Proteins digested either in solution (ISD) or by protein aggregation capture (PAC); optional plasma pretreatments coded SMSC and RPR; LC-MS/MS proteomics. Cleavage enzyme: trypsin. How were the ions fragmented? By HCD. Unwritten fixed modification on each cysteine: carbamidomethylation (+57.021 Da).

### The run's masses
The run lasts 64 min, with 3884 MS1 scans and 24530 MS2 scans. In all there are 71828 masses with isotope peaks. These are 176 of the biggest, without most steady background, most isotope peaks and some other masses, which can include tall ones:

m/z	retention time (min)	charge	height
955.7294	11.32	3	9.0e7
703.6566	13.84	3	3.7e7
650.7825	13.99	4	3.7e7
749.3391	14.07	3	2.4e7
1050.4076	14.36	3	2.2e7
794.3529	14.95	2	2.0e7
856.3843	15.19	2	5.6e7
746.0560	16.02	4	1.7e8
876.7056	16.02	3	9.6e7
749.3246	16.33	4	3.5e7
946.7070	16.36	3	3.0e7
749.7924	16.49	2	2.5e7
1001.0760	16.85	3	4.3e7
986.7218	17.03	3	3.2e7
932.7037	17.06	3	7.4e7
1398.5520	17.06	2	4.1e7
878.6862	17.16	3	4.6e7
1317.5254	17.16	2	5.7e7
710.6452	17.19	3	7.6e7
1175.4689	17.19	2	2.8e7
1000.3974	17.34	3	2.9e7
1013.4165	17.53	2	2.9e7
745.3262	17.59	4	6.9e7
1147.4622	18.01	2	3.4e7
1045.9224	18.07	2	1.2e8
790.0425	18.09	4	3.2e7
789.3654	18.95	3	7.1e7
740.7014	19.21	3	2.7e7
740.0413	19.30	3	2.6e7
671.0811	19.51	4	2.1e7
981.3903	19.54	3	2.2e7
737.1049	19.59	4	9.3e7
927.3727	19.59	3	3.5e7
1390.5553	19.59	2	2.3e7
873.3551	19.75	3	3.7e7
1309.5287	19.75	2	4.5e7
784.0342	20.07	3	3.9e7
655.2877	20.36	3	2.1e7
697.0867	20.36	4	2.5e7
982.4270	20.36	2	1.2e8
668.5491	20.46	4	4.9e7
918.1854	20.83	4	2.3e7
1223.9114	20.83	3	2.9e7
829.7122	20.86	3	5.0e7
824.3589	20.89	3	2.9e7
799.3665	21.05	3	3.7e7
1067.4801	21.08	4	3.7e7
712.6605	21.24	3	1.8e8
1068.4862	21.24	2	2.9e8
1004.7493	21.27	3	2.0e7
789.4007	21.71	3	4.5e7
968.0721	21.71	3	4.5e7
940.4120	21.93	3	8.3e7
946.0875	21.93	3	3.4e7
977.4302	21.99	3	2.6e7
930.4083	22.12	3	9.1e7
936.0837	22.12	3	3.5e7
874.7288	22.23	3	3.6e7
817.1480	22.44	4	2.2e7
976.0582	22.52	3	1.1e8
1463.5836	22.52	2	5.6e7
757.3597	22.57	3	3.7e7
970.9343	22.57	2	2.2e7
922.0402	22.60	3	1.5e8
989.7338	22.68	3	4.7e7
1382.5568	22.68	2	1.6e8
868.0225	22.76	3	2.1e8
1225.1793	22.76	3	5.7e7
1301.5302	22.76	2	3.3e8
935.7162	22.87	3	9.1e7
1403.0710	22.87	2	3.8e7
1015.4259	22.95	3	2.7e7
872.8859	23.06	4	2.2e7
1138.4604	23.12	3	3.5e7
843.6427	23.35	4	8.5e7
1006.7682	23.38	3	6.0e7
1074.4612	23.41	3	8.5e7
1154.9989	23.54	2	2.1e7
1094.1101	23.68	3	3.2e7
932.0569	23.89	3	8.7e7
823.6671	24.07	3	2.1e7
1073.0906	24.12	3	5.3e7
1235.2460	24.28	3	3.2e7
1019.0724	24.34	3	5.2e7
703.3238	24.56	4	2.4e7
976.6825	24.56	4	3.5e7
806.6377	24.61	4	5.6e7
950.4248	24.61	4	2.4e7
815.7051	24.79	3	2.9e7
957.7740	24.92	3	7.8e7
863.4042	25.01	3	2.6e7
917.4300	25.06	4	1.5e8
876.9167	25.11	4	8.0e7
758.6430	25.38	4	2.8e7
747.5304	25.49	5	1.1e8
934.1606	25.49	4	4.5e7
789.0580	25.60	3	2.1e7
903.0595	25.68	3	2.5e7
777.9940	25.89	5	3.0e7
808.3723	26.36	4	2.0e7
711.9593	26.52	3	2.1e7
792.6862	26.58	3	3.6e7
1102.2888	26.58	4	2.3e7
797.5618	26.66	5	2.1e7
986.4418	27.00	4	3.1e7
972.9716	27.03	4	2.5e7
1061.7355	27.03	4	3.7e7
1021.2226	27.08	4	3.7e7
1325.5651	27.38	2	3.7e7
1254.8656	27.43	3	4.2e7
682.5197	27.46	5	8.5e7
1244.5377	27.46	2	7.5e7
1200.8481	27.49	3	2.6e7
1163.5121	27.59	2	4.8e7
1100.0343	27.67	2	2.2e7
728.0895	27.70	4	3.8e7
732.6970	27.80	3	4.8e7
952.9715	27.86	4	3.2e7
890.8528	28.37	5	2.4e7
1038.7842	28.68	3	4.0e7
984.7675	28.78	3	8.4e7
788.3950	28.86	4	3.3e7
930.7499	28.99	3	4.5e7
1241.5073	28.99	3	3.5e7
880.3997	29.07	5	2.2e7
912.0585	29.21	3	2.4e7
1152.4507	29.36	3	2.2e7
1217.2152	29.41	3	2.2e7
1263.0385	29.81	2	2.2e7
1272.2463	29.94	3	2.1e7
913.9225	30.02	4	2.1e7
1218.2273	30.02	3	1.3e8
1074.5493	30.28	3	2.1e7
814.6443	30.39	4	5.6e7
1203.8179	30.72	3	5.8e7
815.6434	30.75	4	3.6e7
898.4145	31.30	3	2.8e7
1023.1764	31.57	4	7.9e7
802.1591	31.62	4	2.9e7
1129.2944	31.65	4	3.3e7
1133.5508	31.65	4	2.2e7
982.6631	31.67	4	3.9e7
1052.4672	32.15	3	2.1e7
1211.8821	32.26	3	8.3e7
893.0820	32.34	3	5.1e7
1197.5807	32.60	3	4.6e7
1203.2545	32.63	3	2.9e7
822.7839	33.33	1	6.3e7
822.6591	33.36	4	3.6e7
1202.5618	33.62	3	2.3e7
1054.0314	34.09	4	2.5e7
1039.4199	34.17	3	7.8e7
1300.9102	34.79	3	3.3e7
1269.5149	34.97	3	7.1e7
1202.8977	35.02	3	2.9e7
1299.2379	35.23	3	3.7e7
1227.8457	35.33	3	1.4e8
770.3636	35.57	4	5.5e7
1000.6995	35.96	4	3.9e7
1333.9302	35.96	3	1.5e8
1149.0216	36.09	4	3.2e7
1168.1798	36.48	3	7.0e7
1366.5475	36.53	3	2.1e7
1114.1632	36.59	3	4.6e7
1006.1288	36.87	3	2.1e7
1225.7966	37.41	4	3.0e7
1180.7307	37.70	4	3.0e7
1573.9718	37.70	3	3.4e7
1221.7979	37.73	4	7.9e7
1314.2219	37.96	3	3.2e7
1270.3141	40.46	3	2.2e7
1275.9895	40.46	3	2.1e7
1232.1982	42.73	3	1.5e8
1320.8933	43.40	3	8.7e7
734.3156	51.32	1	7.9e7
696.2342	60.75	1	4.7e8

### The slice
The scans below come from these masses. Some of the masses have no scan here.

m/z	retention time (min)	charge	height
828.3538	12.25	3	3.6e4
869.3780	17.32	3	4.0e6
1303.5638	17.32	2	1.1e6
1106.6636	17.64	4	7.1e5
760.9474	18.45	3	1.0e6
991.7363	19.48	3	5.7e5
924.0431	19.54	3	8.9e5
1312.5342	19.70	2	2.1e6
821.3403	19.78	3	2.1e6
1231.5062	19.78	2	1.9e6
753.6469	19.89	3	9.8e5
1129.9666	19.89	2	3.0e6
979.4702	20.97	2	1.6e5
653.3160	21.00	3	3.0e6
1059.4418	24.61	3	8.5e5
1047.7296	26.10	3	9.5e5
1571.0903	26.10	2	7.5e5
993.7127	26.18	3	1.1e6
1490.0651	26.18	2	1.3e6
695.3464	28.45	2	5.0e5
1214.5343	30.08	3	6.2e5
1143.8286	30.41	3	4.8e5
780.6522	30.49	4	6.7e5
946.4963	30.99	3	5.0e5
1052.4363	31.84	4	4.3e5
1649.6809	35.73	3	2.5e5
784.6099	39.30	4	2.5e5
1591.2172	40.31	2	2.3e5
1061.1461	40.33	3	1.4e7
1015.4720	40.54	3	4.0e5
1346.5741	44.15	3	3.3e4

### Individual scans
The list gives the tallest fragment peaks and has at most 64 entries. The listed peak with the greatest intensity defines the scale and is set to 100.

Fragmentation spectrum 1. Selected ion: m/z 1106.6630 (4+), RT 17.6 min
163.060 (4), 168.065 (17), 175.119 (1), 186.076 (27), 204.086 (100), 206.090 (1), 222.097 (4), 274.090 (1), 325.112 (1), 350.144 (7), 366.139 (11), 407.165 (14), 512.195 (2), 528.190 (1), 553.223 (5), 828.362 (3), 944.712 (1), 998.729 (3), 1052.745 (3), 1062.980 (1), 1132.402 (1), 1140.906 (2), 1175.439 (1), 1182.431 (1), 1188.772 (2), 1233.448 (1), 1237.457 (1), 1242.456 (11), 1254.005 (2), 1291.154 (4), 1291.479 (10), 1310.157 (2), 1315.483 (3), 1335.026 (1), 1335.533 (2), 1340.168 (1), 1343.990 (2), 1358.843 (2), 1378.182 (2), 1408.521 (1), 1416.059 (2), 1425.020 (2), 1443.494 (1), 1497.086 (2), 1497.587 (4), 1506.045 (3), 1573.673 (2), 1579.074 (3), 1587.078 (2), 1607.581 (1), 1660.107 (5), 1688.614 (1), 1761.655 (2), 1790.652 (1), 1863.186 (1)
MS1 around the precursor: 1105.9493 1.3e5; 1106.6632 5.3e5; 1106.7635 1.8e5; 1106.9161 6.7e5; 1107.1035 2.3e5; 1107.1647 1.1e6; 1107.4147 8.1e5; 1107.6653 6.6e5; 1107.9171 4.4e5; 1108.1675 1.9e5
Peak annotations: -
Suggested sequence: not identified

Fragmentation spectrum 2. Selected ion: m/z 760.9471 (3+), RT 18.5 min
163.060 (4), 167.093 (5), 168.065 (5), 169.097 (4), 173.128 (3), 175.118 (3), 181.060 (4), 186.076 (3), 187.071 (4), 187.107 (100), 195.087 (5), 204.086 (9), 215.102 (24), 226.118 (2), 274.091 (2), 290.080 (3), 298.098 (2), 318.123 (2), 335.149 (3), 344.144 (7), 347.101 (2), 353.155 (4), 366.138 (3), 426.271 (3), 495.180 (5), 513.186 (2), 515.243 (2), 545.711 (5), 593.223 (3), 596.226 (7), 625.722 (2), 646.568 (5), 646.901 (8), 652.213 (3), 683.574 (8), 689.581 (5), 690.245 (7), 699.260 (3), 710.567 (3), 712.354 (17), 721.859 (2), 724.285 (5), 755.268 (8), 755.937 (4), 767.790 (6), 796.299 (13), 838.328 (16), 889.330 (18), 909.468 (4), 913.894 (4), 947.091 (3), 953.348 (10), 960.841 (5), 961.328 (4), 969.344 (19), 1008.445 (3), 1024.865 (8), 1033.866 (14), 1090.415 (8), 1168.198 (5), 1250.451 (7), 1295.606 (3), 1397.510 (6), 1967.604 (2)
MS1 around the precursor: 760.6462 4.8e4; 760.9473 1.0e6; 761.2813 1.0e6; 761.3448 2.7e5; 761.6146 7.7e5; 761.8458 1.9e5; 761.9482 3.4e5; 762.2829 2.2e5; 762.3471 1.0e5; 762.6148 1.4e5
Peak annotations: internal GH-CO = 167.093; y1 = 175.118; internal GE = 187.071; a2 = 187.107; internal GH = 195.087; b2 = 215.102; internal EC = 290.080; internal CH = 298.098; y2-NH3 = 318.123; y2 = 335.149; b3 = 344.144; internal ECG = 347.101; y3 = 495.180; y8^2 = 545.711; y4 = 596.226; y9^2 = 625.722; y15^3 = 646.568; y15^3 13C = 646.901; y16^3 = 689.581; y10^2 = 699.260; y5 = 724.285; prec-NH3^3 = 755.268; y11^2 = 767.790; y12^2 = 796.299; y6 = 838.328; y14^2 = 889.330; y7 = 953.348; y15-NH3^2 = 960.841; y15^2 = 969.344; y16-H2O^2 = 1024.865; y16^2 = 1033.866; y8 = 1090.415; y9 = 1250.451; y10 = 1397.510
Suggested sequence: DVECGEGHFCHDNQTCCR
Probability: 99%
Close rivals: -

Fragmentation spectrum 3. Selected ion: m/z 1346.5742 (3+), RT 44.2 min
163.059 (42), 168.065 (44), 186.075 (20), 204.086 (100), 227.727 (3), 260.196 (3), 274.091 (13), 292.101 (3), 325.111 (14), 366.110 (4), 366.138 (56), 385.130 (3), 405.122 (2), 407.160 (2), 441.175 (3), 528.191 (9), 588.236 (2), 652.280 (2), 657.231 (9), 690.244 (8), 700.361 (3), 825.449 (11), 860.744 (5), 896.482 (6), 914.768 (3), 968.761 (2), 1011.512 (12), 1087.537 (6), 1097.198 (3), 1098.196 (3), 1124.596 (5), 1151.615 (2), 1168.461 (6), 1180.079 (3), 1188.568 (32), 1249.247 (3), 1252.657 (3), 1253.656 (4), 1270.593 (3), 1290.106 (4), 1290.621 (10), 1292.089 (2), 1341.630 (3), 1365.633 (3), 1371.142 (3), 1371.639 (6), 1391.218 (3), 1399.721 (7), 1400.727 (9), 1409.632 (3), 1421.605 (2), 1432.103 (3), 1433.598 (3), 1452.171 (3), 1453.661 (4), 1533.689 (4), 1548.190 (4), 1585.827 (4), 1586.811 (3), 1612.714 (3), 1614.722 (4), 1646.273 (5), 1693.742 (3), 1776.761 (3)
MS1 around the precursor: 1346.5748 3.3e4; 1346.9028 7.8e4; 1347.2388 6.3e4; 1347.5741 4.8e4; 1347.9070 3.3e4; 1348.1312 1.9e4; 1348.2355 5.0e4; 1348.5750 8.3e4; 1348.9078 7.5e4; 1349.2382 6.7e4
Peak annotations: oxonium HexNAc-2H2O = 168.065; oxonium HexNAc-H2O = 186.075; oxonium HexNAc = 204.086; y2 = 260.196; oxonium HexHexNAc = 366.138; b3 = 441.175; oxonium Hex2HexNAc = 528.191; b4 = 588.236; y12^2 = 700.361; y7 = 825.449; y8 = 896.482; y9 = 1011.512; y10 = 1124.596; Y1^2 = 1188.568; y11 = 1252.657; y11 13C = 1253.656; Y2^2 = 1290.106; Y3^2 = 1371.142; Y3^2 13C = 1371.639; y12 = 1399.721; y12 13C = 1400.727; Y4^2 = 1452.171; y14 = 1585.827
Suggested sequence: YYNFSVFQIDAPSFAYLK, glycosylated (about 1865 Da of glycan, composition uncertain)
Probability: 90%
Close rivals: -

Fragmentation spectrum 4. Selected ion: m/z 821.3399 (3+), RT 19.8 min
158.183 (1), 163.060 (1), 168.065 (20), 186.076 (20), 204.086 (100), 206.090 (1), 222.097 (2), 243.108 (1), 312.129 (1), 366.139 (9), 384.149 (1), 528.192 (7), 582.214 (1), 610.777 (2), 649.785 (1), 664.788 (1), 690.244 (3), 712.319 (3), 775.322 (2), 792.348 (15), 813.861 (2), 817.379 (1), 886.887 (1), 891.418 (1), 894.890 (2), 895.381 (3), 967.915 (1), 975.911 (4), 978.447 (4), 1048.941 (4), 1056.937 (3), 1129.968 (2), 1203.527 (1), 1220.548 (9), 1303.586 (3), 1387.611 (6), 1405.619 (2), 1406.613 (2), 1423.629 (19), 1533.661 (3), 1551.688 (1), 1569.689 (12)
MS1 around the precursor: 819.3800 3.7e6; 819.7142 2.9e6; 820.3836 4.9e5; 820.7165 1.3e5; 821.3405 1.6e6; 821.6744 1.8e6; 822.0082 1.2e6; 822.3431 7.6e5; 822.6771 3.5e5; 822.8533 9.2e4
Peak annotations: oxonium HexNAc-2H2O = 168.065; oxonium HexNAc-H2O = 186.076; oxonium HexNAc = 204.086; b2 = 243.108; b3-H2O = 312.129; oxonium HexHexNAc = 366.139; oxonium Hex2HexNAc = 528.192; y4 = 582.214; Y0^2 = 610.777; Y1^2 = 712.319; y6-NH3 = 775.322; y6 = 792.348; Y2^2 = 813.861; Y2+Fuc^2 = 886.887; y7 = 891.418; Y3^2 = 894.890; Y4^2 = 975.911; y8 = 978.447; Y5^2 = 1056.937; Y0 = 1220.548; Y1 = 1423.629; Y1+Fuc = 1569.689
Suggested sequence: N[+1241.4545]QSVPLSCCR
Probability: 90%
Close rivals: -

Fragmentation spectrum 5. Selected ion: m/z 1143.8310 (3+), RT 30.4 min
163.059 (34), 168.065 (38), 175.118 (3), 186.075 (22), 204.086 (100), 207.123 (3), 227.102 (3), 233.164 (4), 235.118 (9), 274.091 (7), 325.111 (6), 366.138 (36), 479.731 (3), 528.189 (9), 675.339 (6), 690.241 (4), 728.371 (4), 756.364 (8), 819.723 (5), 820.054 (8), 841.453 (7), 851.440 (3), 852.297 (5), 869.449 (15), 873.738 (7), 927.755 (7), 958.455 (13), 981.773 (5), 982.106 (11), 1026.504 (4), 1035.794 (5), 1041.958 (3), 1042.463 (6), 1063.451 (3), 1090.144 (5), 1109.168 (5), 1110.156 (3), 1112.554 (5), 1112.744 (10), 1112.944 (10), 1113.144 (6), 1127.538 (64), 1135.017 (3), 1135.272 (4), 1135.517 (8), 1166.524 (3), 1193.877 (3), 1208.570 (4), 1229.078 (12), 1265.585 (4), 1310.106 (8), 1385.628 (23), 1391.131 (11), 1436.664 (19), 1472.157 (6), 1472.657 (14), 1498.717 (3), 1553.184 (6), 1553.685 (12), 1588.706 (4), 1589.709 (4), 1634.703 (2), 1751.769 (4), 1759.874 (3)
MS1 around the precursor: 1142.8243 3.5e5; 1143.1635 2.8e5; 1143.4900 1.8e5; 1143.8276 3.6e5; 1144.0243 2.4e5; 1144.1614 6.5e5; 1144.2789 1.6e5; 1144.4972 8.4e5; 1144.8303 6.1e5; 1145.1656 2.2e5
Peak annotations: -
Suggested sequence: no reliable match

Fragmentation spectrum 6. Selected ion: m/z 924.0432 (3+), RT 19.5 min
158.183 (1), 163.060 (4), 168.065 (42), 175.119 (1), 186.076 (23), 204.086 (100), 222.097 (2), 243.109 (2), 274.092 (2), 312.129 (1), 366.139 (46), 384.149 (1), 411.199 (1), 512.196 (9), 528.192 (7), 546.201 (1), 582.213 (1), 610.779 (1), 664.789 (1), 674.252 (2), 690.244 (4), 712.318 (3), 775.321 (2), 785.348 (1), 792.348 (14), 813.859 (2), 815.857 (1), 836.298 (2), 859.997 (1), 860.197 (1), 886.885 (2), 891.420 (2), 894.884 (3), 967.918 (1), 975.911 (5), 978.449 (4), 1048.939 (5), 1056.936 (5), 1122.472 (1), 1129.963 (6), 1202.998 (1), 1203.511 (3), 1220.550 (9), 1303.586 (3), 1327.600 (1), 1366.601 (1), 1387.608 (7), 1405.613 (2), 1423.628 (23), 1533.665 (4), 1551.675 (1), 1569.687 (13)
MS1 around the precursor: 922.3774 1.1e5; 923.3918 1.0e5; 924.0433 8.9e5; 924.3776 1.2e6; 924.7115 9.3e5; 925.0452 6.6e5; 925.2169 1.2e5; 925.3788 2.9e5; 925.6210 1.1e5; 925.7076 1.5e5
Peak annotations: oxonium HexNAc-2H2O = 168.065; y1 = 175.119; oxonium HexNAc-H2O = 186.076; oxonium HexNAc = 204.086; b2 = 243.109; b3-H2O = 312.129; oxonium HexHexNAc = 366.139; b4-H2O = 411.199; oxonium HexHexNAcFuc = 512.196; oxonium Hex2HexNAc = 528.192; y4 = 582.213; Y0^2 = 610.779; Y1^2 = 712.318; y6-NH3 = 775.321; Y1+Fuc^2 = 785.348; y6 = 792.348; Y2^2 = 813.859; Y2+Fuc^2 = 886.885; y7 = 891.420; Y3^2 = 894.884; Y4^2 = 975.911; y8 = 978.449; Y5^2 = 1056.936; Y0 = 1220.550; Y1 = 1423.628; Y1+Fuc = 1569.687
Suggested sequence: NQSVPLSCCR, glycosylated (about 1550 Da of glycan, composition uncertain)
Probability: 90%
Close rivals: -

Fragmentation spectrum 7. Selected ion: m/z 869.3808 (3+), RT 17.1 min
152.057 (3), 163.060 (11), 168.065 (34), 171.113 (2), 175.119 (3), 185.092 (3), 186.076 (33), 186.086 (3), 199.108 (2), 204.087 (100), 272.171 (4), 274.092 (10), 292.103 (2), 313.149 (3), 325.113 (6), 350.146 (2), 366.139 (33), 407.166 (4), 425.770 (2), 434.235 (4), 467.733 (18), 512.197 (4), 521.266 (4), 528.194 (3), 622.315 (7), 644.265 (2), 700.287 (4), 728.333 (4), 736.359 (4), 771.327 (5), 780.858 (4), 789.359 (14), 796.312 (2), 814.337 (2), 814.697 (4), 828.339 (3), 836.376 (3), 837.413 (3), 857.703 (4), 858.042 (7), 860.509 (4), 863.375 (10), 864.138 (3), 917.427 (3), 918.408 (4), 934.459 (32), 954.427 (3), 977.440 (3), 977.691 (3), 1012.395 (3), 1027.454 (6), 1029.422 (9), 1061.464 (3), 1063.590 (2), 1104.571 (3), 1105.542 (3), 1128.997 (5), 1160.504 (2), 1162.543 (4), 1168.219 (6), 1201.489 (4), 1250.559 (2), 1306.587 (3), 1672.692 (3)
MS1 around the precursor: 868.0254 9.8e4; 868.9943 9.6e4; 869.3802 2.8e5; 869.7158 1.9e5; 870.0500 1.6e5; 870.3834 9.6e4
Peak annotations: y1 = 175.119; internal AGG = 186.086; internal NPT = 313.149; y4 = 434.235; y9^2 = 467.733; y5 = 521.266; y6 = 622.315; b7 = 700.287; y7 = 736.359; b8 = 771.327; y17^2 = 789.359; b9 = 828.339; y8 = 837.413; prec-H2O^3 = 863.375; y9-NH3 = 917.427; y21^2 = 918.408; y9 = 934.459; b12-NH3 = 1012.395; b12 = 1029.422; y12 = 1162.543; y14 = 1306.587; b20 = 1672.692
Suggested sequence: ASPSENNAGGGSPSSGSGGNPTNTSGTTR
Probability: 99%
Close rivals: -

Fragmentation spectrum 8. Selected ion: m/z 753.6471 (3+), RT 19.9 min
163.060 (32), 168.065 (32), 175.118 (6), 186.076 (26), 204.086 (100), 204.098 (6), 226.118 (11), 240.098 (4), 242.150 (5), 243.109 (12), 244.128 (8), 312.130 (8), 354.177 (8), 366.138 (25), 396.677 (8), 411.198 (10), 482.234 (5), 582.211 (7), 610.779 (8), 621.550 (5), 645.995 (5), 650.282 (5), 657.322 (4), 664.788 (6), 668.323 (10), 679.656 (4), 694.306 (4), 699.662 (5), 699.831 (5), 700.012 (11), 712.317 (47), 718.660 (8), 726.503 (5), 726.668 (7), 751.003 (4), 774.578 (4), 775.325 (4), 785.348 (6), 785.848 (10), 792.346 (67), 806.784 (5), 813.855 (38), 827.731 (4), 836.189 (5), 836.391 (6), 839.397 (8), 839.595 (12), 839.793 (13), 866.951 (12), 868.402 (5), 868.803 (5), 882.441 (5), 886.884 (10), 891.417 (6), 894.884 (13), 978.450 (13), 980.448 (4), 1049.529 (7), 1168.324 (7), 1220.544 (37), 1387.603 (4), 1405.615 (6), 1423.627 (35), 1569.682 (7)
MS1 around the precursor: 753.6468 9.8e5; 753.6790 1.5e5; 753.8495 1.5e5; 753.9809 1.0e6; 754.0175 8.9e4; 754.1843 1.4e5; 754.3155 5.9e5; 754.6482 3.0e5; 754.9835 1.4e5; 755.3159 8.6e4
Peak annotations: oxonium HexNAc-2H2O = 168.065; y1 = 175.118; oxonium HexNAc-H2O = 186.076; oxonium HexNAc = 204.086; b2 = 243.109; b3-H2O = 312.130; oxonium HexHexNAc = 366.138; y6^2 = 396.677; b4-H2O = 411.198; y4 = 582.211; Y0^2 = 610.779; Y1^2 = 712.317; y6-NH3 = 775.325; Y1+Fuc^2 = 785.348; Y1+Fuc^2 13C = 785.848; y6 = 792.346; Y2^2 = 813.855; b8-H2O = 868.402; Y2+Fuc^2 = 886.884; y7 = 891.417; Y3^2 = 894.884; y8 = 978.450; Y0 = 1220.544; Y1 = 1423.627; Y1+Fuc = 1569.682
Suggested sequence: N[+1038.3751]QSVPLSCCR
Probability: 90%
Close rivals: -

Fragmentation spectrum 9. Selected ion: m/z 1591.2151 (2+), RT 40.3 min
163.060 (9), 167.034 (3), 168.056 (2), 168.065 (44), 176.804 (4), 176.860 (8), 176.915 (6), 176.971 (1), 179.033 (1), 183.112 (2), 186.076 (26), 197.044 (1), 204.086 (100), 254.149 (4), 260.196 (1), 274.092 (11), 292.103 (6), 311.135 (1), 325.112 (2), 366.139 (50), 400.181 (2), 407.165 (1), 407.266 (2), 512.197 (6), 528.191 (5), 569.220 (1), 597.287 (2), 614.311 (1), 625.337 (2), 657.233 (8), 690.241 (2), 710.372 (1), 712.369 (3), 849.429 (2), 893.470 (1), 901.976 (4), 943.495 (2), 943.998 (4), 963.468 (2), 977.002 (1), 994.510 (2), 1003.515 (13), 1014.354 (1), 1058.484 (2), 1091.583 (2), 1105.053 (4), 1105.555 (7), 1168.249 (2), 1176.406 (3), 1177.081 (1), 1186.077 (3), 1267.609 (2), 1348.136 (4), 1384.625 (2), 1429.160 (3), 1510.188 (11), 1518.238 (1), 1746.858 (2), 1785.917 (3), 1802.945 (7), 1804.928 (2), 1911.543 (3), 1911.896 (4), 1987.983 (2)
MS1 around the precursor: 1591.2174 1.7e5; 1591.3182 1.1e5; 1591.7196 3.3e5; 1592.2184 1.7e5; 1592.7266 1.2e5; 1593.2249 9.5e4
Peak annotations: oxonium HexNAc-2H2O = 168.065; b2-H2O = 183.112; oxonium HexNAc-H2O = 186.076; oxonium HexNAc = 204.086; b3-H2O = 254.149; y2 = 260.196; oxonium HexHexNAc = 366.139; y3 = 407.266; oxonium Hex2HexNAc = 528.191; b6-NH3 = 597.287; b6 = 614.311; y5 = 625.337; b7-NH3 = 710.372; y6 = 712.369; y7 = 849.429; Y0^2 = 901.976; y8 = 963.468; Y1^2 = 1003.515; b10 = 1091.583; Y2^2 = 1105.053; Y2^2 13C = 1105.555; Y3^2 = 1186.077; Y5^2 = 1348.136; Y0 = 1802.945
Suggested sequence: LSALDNLLNHSSMFLK with an N-glycan of about 1378 Da, composition not settled
Probability: 90%
Close rivals: -

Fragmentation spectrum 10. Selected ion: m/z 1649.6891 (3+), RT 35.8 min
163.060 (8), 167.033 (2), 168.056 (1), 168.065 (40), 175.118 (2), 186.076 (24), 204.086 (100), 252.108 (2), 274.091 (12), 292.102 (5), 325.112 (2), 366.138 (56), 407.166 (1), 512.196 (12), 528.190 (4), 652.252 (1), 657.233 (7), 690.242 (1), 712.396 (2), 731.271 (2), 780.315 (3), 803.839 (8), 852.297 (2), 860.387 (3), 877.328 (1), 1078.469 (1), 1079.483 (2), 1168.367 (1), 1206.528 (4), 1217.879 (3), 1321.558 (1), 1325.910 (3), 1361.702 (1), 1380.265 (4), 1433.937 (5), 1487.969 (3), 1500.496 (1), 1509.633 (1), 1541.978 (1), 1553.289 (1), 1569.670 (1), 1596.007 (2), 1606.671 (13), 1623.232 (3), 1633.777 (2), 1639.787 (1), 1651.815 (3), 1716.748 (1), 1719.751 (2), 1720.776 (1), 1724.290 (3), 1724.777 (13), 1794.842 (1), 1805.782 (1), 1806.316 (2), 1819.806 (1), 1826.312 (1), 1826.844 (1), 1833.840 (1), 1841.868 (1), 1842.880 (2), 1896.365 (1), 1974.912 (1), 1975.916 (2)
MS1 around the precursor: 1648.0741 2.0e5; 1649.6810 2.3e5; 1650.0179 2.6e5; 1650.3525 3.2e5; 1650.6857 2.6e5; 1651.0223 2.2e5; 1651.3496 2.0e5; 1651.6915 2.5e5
Peak annotations: -
Suggested sequence: none found

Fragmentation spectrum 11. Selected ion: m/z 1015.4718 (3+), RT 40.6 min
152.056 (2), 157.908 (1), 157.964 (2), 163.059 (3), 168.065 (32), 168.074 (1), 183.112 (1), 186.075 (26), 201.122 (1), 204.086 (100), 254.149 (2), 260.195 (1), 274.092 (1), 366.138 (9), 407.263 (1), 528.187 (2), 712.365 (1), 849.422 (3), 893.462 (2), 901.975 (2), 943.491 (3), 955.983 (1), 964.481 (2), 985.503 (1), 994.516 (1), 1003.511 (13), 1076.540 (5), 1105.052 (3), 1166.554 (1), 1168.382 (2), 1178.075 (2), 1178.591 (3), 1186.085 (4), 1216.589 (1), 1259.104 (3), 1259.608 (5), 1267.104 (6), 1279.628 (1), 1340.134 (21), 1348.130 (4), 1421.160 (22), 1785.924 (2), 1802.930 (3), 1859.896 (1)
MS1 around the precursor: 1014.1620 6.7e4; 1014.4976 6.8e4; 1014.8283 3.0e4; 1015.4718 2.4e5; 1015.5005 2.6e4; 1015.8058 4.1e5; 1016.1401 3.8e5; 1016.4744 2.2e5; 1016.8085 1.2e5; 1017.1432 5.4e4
Peak annotations: oxonium HexNAc-2H2O = 168.065; b2-H2O = 183.112; oxonium HexNAc-H2O = 186.075; b2 = 201.122; oxonium HexNAc = 204.086; b3-H2O = 254.149; y2 = 260.195; oxonium HexHexNAc = 366.138; y3 = 407.263; oxonium Hex2HexNAc = 528.187; y6 = 712.365; y7 = 849.422; Y0^2 = 901.975; Y1^2 = 1003.511; y9 = 1076.540; Y2^2 = 1105.052; Y2+Fuc^2 = 1178.075; Y3^2 = 1186.085; Y4^2 = 1267.104; Y5^2 = 1348.130; Y0 = 1802.930
Suggested sequence: LSALDNLLN[+1241.4545]HSSMFLK
Probability: 90%
Close rivals: -

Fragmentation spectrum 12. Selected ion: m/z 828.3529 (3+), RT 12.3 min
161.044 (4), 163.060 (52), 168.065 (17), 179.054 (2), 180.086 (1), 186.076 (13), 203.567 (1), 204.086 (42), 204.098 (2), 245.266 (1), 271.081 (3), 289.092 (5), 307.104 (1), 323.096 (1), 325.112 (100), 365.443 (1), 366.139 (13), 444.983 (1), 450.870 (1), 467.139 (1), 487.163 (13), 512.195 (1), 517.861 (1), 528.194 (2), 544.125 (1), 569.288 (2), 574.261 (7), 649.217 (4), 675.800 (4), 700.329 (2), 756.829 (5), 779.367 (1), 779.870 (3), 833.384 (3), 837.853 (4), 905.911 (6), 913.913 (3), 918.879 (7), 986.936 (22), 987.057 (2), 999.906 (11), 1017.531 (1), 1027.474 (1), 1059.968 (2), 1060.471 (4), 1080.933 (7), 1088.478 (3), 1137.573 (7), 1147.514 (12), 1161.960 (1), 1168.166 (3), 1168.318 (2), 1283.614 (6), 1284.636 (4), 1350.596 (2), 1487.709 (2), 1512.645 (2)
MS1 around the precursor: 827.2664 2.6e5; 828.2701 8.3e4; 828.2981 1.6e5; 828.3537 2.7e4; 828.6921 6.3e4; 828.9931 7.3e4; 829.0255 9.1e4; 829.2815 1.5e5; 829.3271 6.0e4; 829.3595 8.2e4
Peak annotations: oxonium HexNAc-2H2O = 168.065; b3^2 = 180.086; oxonium HexNAc-H2O = 186.076; oxonium HexNAc = 204.086; oxonium HexHexNAc = 366.139; oxonium Hex2HexNAc = 528.194; Y1^2 = 569.288; b5 = 574.261; Y5^2 = 913.913; Y1 = 1137.573
Suggested sequence: RSDTNLTK plus an N-glycan near 1549 Da; its composition is open
Probability: 90%
Close rivals: -

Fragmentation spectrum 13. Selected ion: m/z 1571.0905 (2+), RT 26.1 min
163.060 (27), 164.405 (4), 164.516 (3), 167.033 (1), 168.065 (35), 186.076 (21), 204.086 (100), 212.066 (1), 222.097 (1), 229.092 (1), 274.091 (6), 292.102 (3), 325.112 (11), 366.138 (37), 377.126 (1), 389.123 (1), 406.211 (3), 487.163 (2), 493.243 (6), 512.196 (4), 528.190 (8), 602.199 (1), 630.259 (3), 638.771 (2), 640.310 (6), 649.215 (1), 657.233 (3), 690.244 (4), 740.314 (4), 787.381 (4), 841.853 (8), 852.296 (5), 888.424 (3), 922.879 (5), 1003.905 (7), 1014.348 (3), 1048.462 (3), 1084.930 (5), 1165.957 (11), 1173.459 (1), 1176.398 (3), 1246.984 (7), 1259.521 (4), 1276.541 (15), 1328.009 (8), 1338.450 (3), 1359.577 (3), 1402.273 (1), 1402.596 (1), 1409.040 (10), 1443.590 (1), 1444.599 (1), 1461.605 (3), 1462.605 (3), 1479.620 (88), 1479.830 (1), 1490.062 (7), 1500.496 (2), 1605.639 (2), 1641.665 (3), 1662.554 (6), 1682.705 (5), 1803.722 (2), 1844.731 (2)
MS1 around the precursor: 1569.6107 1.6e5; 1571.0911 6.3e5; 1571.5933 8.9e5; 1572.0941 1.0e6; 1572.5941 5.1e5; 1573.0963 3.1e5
Peak annotations: oxonium HexNAc-2H2O = 168.065; oxonium HexNAc-H2O = 186.076; oxonium HexNAc = 204.086; b2-NH3 = 212.066; b2 = 229.092; oxonium HexHexNAc = 366.138; b3 = 389.123; y3 = 406.211; y4 = 493.243; oxonium Hex2HexNAc = 528.190; Y0^2 = 638.771; y5 = 640.310; Y1^2 = 740.314; y6 = 787.381; Y2^2 = 841.853; y7 = 888.424; Y3^2 = 922.879; Y4^2 = 1003.905; b8-NH3 = 1014.348; y8 = 1048.462; Y5^2 = 1084.930; Y0 = 1276.541; Y1 = 1479.620; Y2 = 1682.705
Suggested sequence: NNCTFFSCVK, glycosylated (about 1865 Da of glycan, composition uncertain)
Probability: 90%
Close rivals: -

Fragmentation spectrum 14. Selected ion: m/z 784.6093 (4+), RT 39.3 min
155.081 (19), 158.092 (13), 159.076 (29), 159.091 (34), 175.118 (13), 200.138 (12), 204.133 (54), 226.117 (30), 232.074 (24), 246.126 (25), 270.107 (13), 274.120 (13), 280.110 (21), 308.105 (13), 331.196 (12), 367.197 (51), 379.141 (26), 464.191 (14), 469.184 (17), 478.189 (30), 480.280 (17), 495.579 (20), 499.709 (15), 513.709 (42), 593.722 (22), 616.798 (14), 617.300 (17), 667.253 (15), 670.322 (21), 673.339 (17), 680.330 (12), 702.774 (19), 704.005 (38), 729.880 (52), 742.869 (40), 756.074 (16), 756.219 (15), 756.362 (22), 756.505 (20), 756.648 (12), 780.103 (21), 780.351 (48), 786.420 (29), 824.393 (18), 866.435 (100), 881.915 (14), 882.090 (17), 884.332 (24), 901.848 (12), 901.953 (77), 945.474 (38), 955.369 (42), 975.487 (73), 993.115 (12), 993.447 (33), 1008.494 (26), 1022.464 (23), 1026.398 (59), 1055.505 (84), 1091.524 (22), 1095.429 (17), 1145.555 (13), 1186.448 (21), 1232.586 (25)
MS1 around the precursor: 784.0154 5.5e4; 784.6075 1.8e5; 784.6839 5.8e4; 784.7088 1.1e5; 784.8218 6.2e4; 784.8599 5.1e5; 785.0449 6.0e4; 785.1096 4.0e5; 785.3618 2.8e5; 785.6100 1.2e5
Peak annotations: b2 = 159.076; y2 = 204.133; internal AC = 232.074; internal CI-CO = 246.126; b3-H2O = 270.107; internal CI = 274.120; internal CF-CO = 280.110; internal CF = 308.105; y3 = 367.197; internal ACF = 379.141; b9-H2O^2 = 469.184; b9^2 = 478.189; y4 = 480.280; b10^2 = 513.709; b11^2 = 593.722; y11^2 = 616.798; y11^2 13C = 617.300; b12^2 = 667.253; y12^2 = 673.339; b13^2 = 702.774; y18^3 = 704.005; y13^2 = 729.880; prec-H2O^4 = 780.103; prec-NH3^4 = 780.351; y14^2 = 786.420; y15^2 = 866.435; b8 = 884.332; y16^2 = 901.953; b9 = 955.369; y17^2 = 975.487; y26^3 = 993.115; y26^3 13C = 993.447; y9 = 1008.494; b10 = 1026.398; y18^2 = 1055.505; y10 = 1145.555; b11 = 1186.448; y11 = 1232.586
Suggested sequence: ASEEDHTNAACFACILLSHGEENVIYGK
Probability: 99%
Close rivals: -

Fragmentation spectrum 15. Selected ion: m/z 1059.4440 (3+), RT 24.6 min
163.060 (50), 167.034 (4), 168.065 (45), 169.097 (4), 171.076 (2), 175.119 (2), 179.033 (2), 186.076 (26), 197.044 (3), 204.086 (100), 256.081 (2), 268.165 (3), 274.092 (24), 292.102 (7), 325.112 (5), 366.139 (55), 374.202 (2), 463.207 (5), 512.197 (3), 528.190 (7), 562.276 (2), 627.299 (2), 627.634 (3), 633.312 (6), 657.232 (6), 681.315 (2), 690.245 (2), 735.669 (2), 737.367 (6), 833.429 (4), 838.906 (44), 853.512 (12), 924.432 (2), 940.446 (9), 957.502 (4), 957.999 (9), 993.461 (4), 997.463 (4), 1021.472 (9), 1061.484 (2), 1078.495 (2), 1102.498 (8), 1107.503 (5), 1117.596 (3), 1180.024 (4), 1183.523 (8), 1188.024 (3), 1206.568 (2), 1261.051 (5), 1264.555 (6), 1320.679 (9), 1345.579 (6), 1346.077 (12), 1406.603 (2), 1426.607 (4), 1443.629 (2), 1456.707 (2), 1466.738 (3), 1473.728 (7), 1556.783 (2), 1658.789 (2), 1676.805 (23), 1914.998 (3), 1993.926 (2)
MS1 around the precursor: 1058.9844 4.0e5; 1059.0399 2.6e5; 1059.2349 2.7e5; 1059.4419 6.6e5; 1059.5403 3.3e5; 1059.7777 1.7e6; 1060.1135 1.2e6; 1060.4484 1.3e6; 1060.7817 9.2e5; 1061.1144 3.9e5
Peak annotations: oxonium HexNAc-2H2O = 168.065; b2 = 169.097; y1 = 175.119; oxonium HexNAc-H2O = 186.076; oxonium HexNAc = 204.086; b3 = 268.165; oxonium HexHexNAc = 366.139; y3 = 463.207; oxonium Hex2HexNAc = 528.190; y4 = 562.276; Y2^3 = 627.299; Y2^3 13C = 627.634; y5 = 633.312; Y3^3 = 681.315; Y0^2 = 737.367; y7 = 833.429; Y1^2 = 838.906; Y2^2 = 940.446; y8 = 993.461; Y3^2 = 1021.472; Y4^2 = 1102.498; y9 = 1107.503; Y5^2 = 1183.523; y10 = 1206.568; Y0 = 1473.728; Y1 = 1676.805
Suggested sequence: APVVNCSIAVCQR with an N-glycan of about 1703 Da, composition not settled
Probability: 90%
Close rivals: -

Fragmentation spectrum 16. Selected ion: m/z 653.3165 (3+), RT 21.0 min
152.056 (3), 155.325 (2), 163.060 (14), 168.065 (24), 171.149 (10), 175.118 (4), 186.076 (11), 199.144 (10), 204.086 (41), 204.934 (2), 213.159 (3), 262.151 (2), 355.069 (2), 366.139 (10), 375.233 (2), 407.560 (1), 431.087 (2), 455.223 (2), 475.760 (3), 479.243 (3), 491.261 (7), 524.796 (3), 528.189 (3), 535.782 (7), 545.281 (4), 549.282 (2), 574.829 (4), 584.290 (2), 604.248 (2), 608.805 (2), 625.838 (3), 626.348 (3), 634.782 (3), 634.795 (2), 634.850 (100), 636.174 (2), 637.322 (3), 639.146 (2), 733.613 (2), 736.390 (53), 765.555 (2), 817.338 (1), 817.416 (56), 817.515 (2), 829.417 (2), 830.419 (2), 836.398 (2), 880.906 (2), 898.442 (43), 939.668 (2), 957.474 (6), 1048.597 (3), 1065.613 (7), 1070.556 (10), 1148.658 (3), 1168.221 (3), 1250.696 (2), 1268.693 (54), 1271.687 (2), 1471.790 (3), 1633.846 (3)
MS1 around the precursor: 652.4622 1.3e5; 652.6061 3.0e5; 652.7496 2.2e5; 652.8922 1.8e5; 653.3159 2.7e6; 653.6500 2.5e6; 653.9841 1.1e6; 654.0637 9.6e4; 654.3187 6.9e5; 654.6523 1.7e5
Peak annotations: oxonium HexNAc-2H2O = 168.065; a2 = 171.149; y1 = 175.118; oxonium HexNAc-H2O = 186.076; b2 = 199.144; oxonium HexNAc = 204.086; internal VL = 213.159; y2 = 262.151; oxonium HexHexNAc = 366.139; y3 = 375.233; Y2^3 = 491.261; oxonium Hex2HexNAc = 528.189; Y3^3 = 545.281; Y1^2 = 634.850; y7-H2O = 736.390; Y3^2 = 817.416; Y4^2 = 898.442; Y0 = 1065.613; Y1 = 1268.693
Suggested sequence: VVLGAHN[+892.3172]LSR
Probability: 90%
Close rivals: -

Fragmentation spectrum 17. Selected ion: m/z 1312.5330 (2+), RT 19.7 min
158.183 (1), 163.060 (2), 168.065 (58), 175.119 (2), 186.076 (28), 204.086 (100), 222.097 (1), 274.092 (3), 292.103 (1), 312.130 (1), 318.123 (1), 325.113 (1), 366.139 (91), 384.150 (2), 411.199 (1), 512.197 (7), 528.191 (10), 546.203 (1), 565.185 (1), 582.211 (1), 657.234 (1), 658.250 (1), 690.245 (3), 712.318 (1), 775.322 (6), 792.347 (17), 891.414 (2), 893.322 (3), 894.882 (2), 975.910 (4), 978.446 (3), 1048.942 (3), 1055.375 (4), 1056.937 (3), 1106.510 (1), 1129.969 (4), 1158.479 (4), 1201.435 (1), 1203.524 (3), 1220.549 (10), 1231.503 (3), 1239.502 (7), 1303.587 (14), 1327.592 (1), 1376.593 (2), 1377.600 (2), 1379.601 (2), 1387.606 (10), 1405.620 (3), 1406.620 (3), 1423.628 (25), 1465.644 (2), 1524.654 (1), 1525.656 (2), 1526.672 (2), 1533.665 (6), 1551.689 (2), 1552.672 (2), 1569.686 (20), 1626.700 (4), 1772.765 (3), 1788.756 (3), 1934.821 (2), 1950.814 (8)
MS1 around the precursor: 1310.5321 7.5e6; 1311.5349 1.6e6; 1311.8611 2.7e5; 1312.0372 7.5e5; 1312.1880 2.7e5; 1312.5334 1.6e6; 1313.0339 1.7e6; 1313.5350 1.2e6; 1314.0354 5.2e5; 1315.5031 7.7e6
Peak annotations: oxonium HexNAc-2H2O = 168.065; y1 = 175.119; oxonium HexNAc-H2O = 186.076; oxonium HexNAc = 204.086; b3-H2O = 312.130; y2-NH3 = 318.123; oxonium HexHexNAc = 366.139; b4-H2O = 411.199; oxonium HexHexNAcFuc = 512.197; oxonium Hex2HexNAc = 528.191; y4-NH3 = 565.185; y4 = 582.211; Y1^2 = 712.318; y6-NH3 = 775.322; y6 = 792.347; y7 = 891.414; Y3^2 = 894.882; Y4^2 = 975.910; y8 = 978.446; Y5^2 = 1056.937; y9 = 1106.510; Y0 = 1220.549; Y1 = 1423.628; Y1+Fuc = 1569.686; Y2 = 1626.700; Y2+Fuc = 1772.765; Y3 = 1788.756; Y4 = 1950.814
Suggested sequence: NQSVPLSCCR with an N-glycan of about 1404 Da, composition not settled
Probability: 90%
Close rivals: -

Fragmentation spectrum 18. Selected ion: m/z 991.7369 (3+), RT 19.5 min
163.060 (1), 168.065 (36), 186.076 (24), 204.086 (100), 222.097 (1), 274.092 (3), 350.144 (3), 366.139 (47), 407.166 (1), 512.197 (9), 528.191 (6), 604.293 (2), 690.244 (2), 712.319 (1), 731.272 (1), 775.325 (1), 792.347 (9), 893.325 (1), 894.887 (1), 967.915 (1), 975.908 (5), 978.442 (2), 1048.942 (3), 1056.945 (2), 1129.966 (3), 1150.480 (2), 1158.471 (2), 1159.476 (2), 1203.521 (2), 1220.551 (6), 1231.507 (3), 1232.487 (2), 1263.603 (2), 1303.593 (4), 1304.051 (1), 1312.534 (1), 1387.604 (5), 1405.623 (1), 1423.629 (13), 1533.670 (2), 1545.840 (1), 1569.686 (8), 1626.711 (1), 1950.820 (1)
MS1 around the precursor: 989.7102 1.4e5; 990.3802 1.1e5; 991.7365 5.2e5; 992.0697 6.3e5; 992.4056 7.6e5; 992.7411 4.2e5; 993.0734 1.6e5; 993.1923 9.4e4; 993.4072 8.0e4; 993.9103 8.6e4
Peak annotations: oxonium HexNAc-2H2O = 168.065; oxonium HexNAc-H2O = 186.076; oxonium HexNAc = 204.086; oxonium HexHexNAc = 366.139; oxonium HexHexNAcFuc = 512.197; oxonium Hex2HexNAc = 528.191; Y1^2 = 712.319; y6-NH3 = 775.325; y6 = 792.347; Y3^2 = 894.887; Y4^2 = 975.908; y8 = 978.442; Y5^2 = 1056.945; Y0 = 1220.551; Y1 = 1423.629; Y1+Fuc = 1569.686; Y2 = 1626.711; Y4 = 1950.820
Suggested sequence: NQSVPLSCCR carrying about 1753 Da of N-glycan of unsettled composition
Probability: 90%
Close rivals: -

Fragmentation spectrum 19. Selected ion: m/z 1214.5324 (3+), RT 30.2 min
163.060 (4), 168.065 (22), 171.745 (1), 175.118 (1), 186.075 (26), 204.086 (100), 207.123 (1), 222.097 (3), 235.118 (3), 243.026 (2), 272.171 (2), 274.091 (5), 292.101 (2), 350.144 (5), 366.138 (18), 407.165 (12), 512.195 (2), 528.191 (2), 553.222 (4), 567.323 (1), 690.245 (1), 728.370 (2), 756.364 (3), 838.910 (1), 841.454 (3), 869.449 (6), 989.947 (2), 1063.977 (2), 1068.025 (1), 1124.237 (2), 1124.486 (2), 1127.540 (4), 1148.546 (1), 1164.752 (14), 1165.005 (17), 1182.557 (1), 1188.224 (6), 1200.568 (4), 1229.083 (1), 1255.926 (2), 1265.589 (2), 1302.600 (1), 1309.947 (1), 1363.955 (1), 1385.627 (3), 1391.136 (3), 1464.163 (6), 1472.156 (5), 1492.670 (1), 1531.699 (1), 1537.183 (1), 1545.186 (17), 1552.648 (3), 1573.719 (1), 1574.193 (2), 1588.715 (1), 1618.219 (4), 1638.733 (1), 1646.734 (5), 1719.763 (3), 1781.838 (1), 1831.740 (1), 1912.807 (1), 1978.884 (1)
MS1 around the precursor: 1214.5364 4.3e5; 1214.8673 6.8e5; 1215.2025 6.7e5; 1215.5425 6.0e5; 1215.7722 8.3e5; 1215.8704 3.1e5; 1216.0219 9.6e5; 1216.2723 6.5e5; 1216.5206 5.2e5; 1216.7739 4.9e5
Peak annotations: -
Suggested sequence: unassigned

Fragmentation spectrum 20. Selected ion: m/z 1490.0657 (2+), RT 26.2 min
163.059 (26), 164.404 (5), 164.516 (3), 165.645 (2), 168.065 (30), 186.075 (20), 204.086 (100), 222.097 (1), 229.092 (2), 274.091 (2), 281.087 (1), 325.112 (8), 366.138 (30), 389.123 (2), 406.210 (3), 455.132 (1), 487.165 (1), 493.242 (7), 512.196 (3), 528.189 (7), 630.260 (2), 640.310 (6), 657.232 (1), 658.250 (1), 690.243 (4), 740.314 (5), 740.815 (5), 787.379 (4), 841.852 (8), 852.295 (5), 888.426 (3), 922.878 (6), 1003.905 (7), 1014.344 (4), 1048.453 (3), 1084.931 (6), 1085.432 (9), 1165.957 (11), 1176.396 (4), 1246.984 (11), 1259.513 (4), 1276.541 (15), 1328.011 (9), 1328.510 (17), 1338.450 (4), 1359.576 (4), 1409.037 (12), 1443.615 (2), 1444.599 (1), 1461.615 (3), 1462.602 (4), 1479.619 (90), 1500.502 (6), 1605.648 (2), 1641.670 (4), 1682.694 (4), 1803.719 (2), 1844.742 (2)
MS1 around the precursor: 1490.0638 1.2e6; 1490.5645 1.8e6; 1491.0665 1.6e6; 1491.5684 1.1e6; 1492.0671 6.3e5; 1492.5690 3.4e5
Peak annotations: oxonium HexNAc-2H2O = 168.065; oxonium HexNAc-H2O = 186.075; oxonium HexNAc = 204.086; b2 = 229.092; oxonium HexHexNAc = 366.138; b3 = 389.123; y3 = 406.210; y4 = 493.242; oxonium Hex2HexNAc = 528.189; y5 = 640.310; Y1^2 = 740.314; Y1^2 13C = 740.815; y6 = 787.379; Y2^2 = 841.852; y7 = 888.426; Y3^2 = 922.878; Y4^2 = 1003.905; b8-NH3 = 1014.344; y8 = 1048.453; Y5^2 = 1084.931; Y5^2 13C = 1085.432; Y0 = 1276.541; Y1 = 1479.619; Y2 = 1682.694; Y3 = 1844.742
Suggested sequence: NNCTFFSCVK carrying about 1703 Da of N-glycan of unsettled composition
Probability: 90%
Close rivals: -

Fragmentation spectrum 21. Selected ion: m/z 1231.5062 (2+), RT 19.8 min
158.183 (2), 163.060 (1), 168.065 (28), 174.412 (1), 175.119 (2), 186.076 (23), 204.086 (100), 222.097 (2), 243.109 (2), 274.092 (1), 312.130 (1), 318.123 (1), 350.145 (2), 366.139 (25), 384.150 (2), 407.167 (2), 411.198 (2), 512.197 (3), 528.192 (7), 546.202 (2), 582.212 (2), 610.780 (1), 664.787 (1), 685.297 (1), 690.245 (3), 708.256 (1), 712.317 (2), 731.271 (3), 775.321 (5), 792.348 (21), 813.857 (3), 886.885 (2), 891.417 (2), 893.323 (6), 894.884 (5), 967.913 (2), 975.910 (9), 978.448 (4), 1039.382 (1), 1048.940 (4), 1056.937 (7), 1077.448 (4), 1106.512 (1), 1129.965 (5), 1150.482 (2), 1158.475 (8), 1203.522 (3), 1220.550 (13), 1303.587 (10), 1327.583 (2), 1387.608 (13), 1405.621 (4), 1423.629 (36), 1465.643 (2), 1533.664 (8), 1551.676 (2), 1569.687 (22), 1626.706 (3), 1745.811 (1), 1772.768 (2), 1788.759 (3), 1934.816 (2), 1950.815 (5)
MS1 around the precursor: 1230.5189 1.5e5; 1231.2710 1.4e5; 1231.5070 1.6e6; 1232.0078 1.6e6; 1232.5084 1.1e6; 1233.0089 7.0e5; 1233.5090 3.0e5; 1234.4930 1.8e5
Peak annotations: oxonium HexNAc-2H2O = 168.065; y1 = 175.119; oxonium HexNAc-H2O = 186.076; oxonium HexNAc = 204.086; b2 = 243.109; b3-H2O = 312.130; y2-NH3 = 318.123; oxonium HexHexNAc = 366.139; b4-H2O = 411.198; oxonium HexHexNAcFuc = 512.197; oxonium Hex2HexNAc = 528.192; y4 = 582.212; Y0^2 = 610.780; Y1^2 = 712.317; y6-NH3 = 775.321; y6 = 792.348; Y2^2 = 813.857; Y2+Fuc^2 = 886.885; y7 = 891.417; Y3^2 = 894.884; Y4^2 = 975.910; y8 = 978.448; Y5^2 = 1056.937; y9 = 1106.512; Y0 = 1220.550; Y1 = 1423.629; Y1+Fuc = 1569.687; Y2 = 1626.706; Y2+Fuc = 1772.768; Y3 = 1788.759; Y4 = 1950.815
Suggested sequence: N[+1241.4545]QSVPLSCCR
Probability: 90%
Close rivals: -

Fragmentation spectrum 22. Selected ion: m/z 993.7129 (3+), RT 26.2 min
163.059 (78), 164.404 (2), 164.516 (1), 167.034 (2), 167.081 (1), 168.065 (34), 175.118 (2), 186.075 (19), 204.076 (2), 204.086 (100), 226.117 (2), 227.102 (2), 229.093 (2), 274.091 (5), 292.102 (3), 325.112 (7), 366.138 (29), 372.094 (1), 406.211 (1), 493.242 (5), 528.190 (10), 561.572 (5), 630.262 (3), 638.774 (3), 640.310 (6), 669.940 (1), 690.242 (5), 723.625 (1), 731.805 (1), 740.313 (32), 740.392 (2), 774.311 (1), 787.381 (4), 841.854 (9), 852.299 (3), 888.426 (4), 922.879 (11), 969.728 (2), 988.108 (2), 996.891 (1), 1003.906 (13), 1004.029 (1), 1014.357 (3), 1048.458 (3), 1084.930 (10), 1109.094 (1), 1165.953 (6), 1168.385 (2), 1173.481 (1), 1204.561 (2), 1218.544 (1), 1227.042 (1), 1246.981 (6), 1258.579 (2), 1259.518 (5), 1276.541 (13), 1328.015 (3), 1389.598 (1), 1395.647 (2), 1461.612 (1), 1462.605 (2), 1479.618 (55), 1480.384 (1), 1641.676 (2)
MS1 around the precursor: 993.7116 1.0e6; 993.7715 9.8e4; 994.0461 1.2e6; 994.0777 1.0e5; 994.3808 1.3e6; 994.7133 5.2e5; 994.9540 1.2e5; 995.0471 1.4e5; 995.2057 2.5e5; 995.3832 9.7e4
Peak annotations: oxonium HexNAc-2H2O = 168.065; oxonium HexNAc-H2O = 186.075; oxonium HexNAc = 204.086; b2 = 229.093; oxonium HexHexNAc = 366.138; b3-NH3 = 372.094; y3 = 406.211; y4 = 493.242; oxonium Hex2HexNAc = 528.190; Y2^3 = 561.572; Y0^2 = 638.774; y5 = 640.310; Y5^3 = 723.625; Y1^2 = 740.313; y6 = 787.381; Y2^2 = 841.854; y7 = 888.426; Y3^2 = 922.879; Y4^2 = 1003.906; y8 = 1048.458; Y5^2 = 1084.930; Y0 = 1276.541; Y1 = 1479.618
Suggested sequence: NNCTFFSCVK with an N-glycan of about 1703 Da, composition not settled
Probability: 90%
Close rivals: -

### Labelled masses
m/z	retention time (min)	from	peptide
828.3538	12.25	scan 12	RSDTNLTK with an N-glycan of about 1549 Da, composition not settled
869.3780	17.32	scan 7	ASPSENNAGGGSPSSGSGGNPTNTSGTTR
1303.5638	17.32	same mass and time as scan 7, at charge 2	ASPSENNAGGGSPSSGSGGNPTNTSGTTR
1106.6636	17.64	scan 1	unknown
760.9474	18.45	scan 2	DVECGEGHFCHDNQTCCR
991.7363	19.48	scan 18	NQSVPLSCCR with an N-glycan of about 1753 Da, composition not settled
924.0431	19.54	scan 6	NQSVPLSCCR carrying about 1550 Da of N-glycan of unsettled composition
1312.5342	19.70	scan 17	NQSVPLSCCR with an N-glycan of about 1404 Da, composition not settled
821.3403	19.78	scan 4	N[+1241.4545]QSVPLSCCR
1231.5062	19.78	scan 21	N[+1241.4545]QSVPLSCCR
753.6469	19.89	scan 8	N[+1038.3751]QSVPLSCCR
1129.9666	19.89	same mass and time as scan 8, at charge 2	N[+1038.3751]QSVPLSCCR
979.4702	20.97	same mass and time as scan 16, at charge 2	VVLGAHN[+892.3172]LSR
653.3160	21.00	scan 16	VVLGAHN[+892.3172]LSR
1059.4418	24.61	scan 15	APVVNCSIAVCQR with an N-glycan of about 1703 Da, composition not settled
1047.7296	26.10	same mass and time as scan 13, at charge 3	NNCTFFSCVK with an N-glycan of about 1865 Da, composition not settled
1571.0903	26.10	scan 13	NNCTFFSCVK with an N-glycan of about 1865 Da, composition not settled
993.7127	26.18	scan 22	NNCTFFSCVK plus an N-glycan near 1703 Da; its composition is open
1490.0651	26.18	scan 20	NNCTFFSCVK plus an N-glycan near 1703 Da; its composition is open
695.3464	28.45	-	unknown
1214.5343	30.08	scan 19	unknown
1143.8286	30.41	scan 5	unknown
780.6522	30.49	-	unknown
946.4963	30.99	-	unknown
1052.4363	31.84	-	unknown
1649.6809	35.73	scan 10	unknown
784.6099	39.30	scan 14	ASEEDHTNAACFACILLSHGEENVIYGK
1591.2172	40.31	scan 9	LSALDNLLNHSSMFLK carrying about 1378 Da of N-glycan of unsettled composition
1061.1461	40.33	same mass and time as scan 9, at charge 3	LSALDNLLNHSSMFLK, glycosylated (about 1378 Da of glycan, composition uncertain)
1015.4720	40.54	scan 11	LSALDNLLN[+1241.4545]HSSMFLK
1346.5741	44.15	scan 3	YYNFSVFQIDAPSFAYLK, glycosylated (about 1865 Da of glycan, composition uncertain)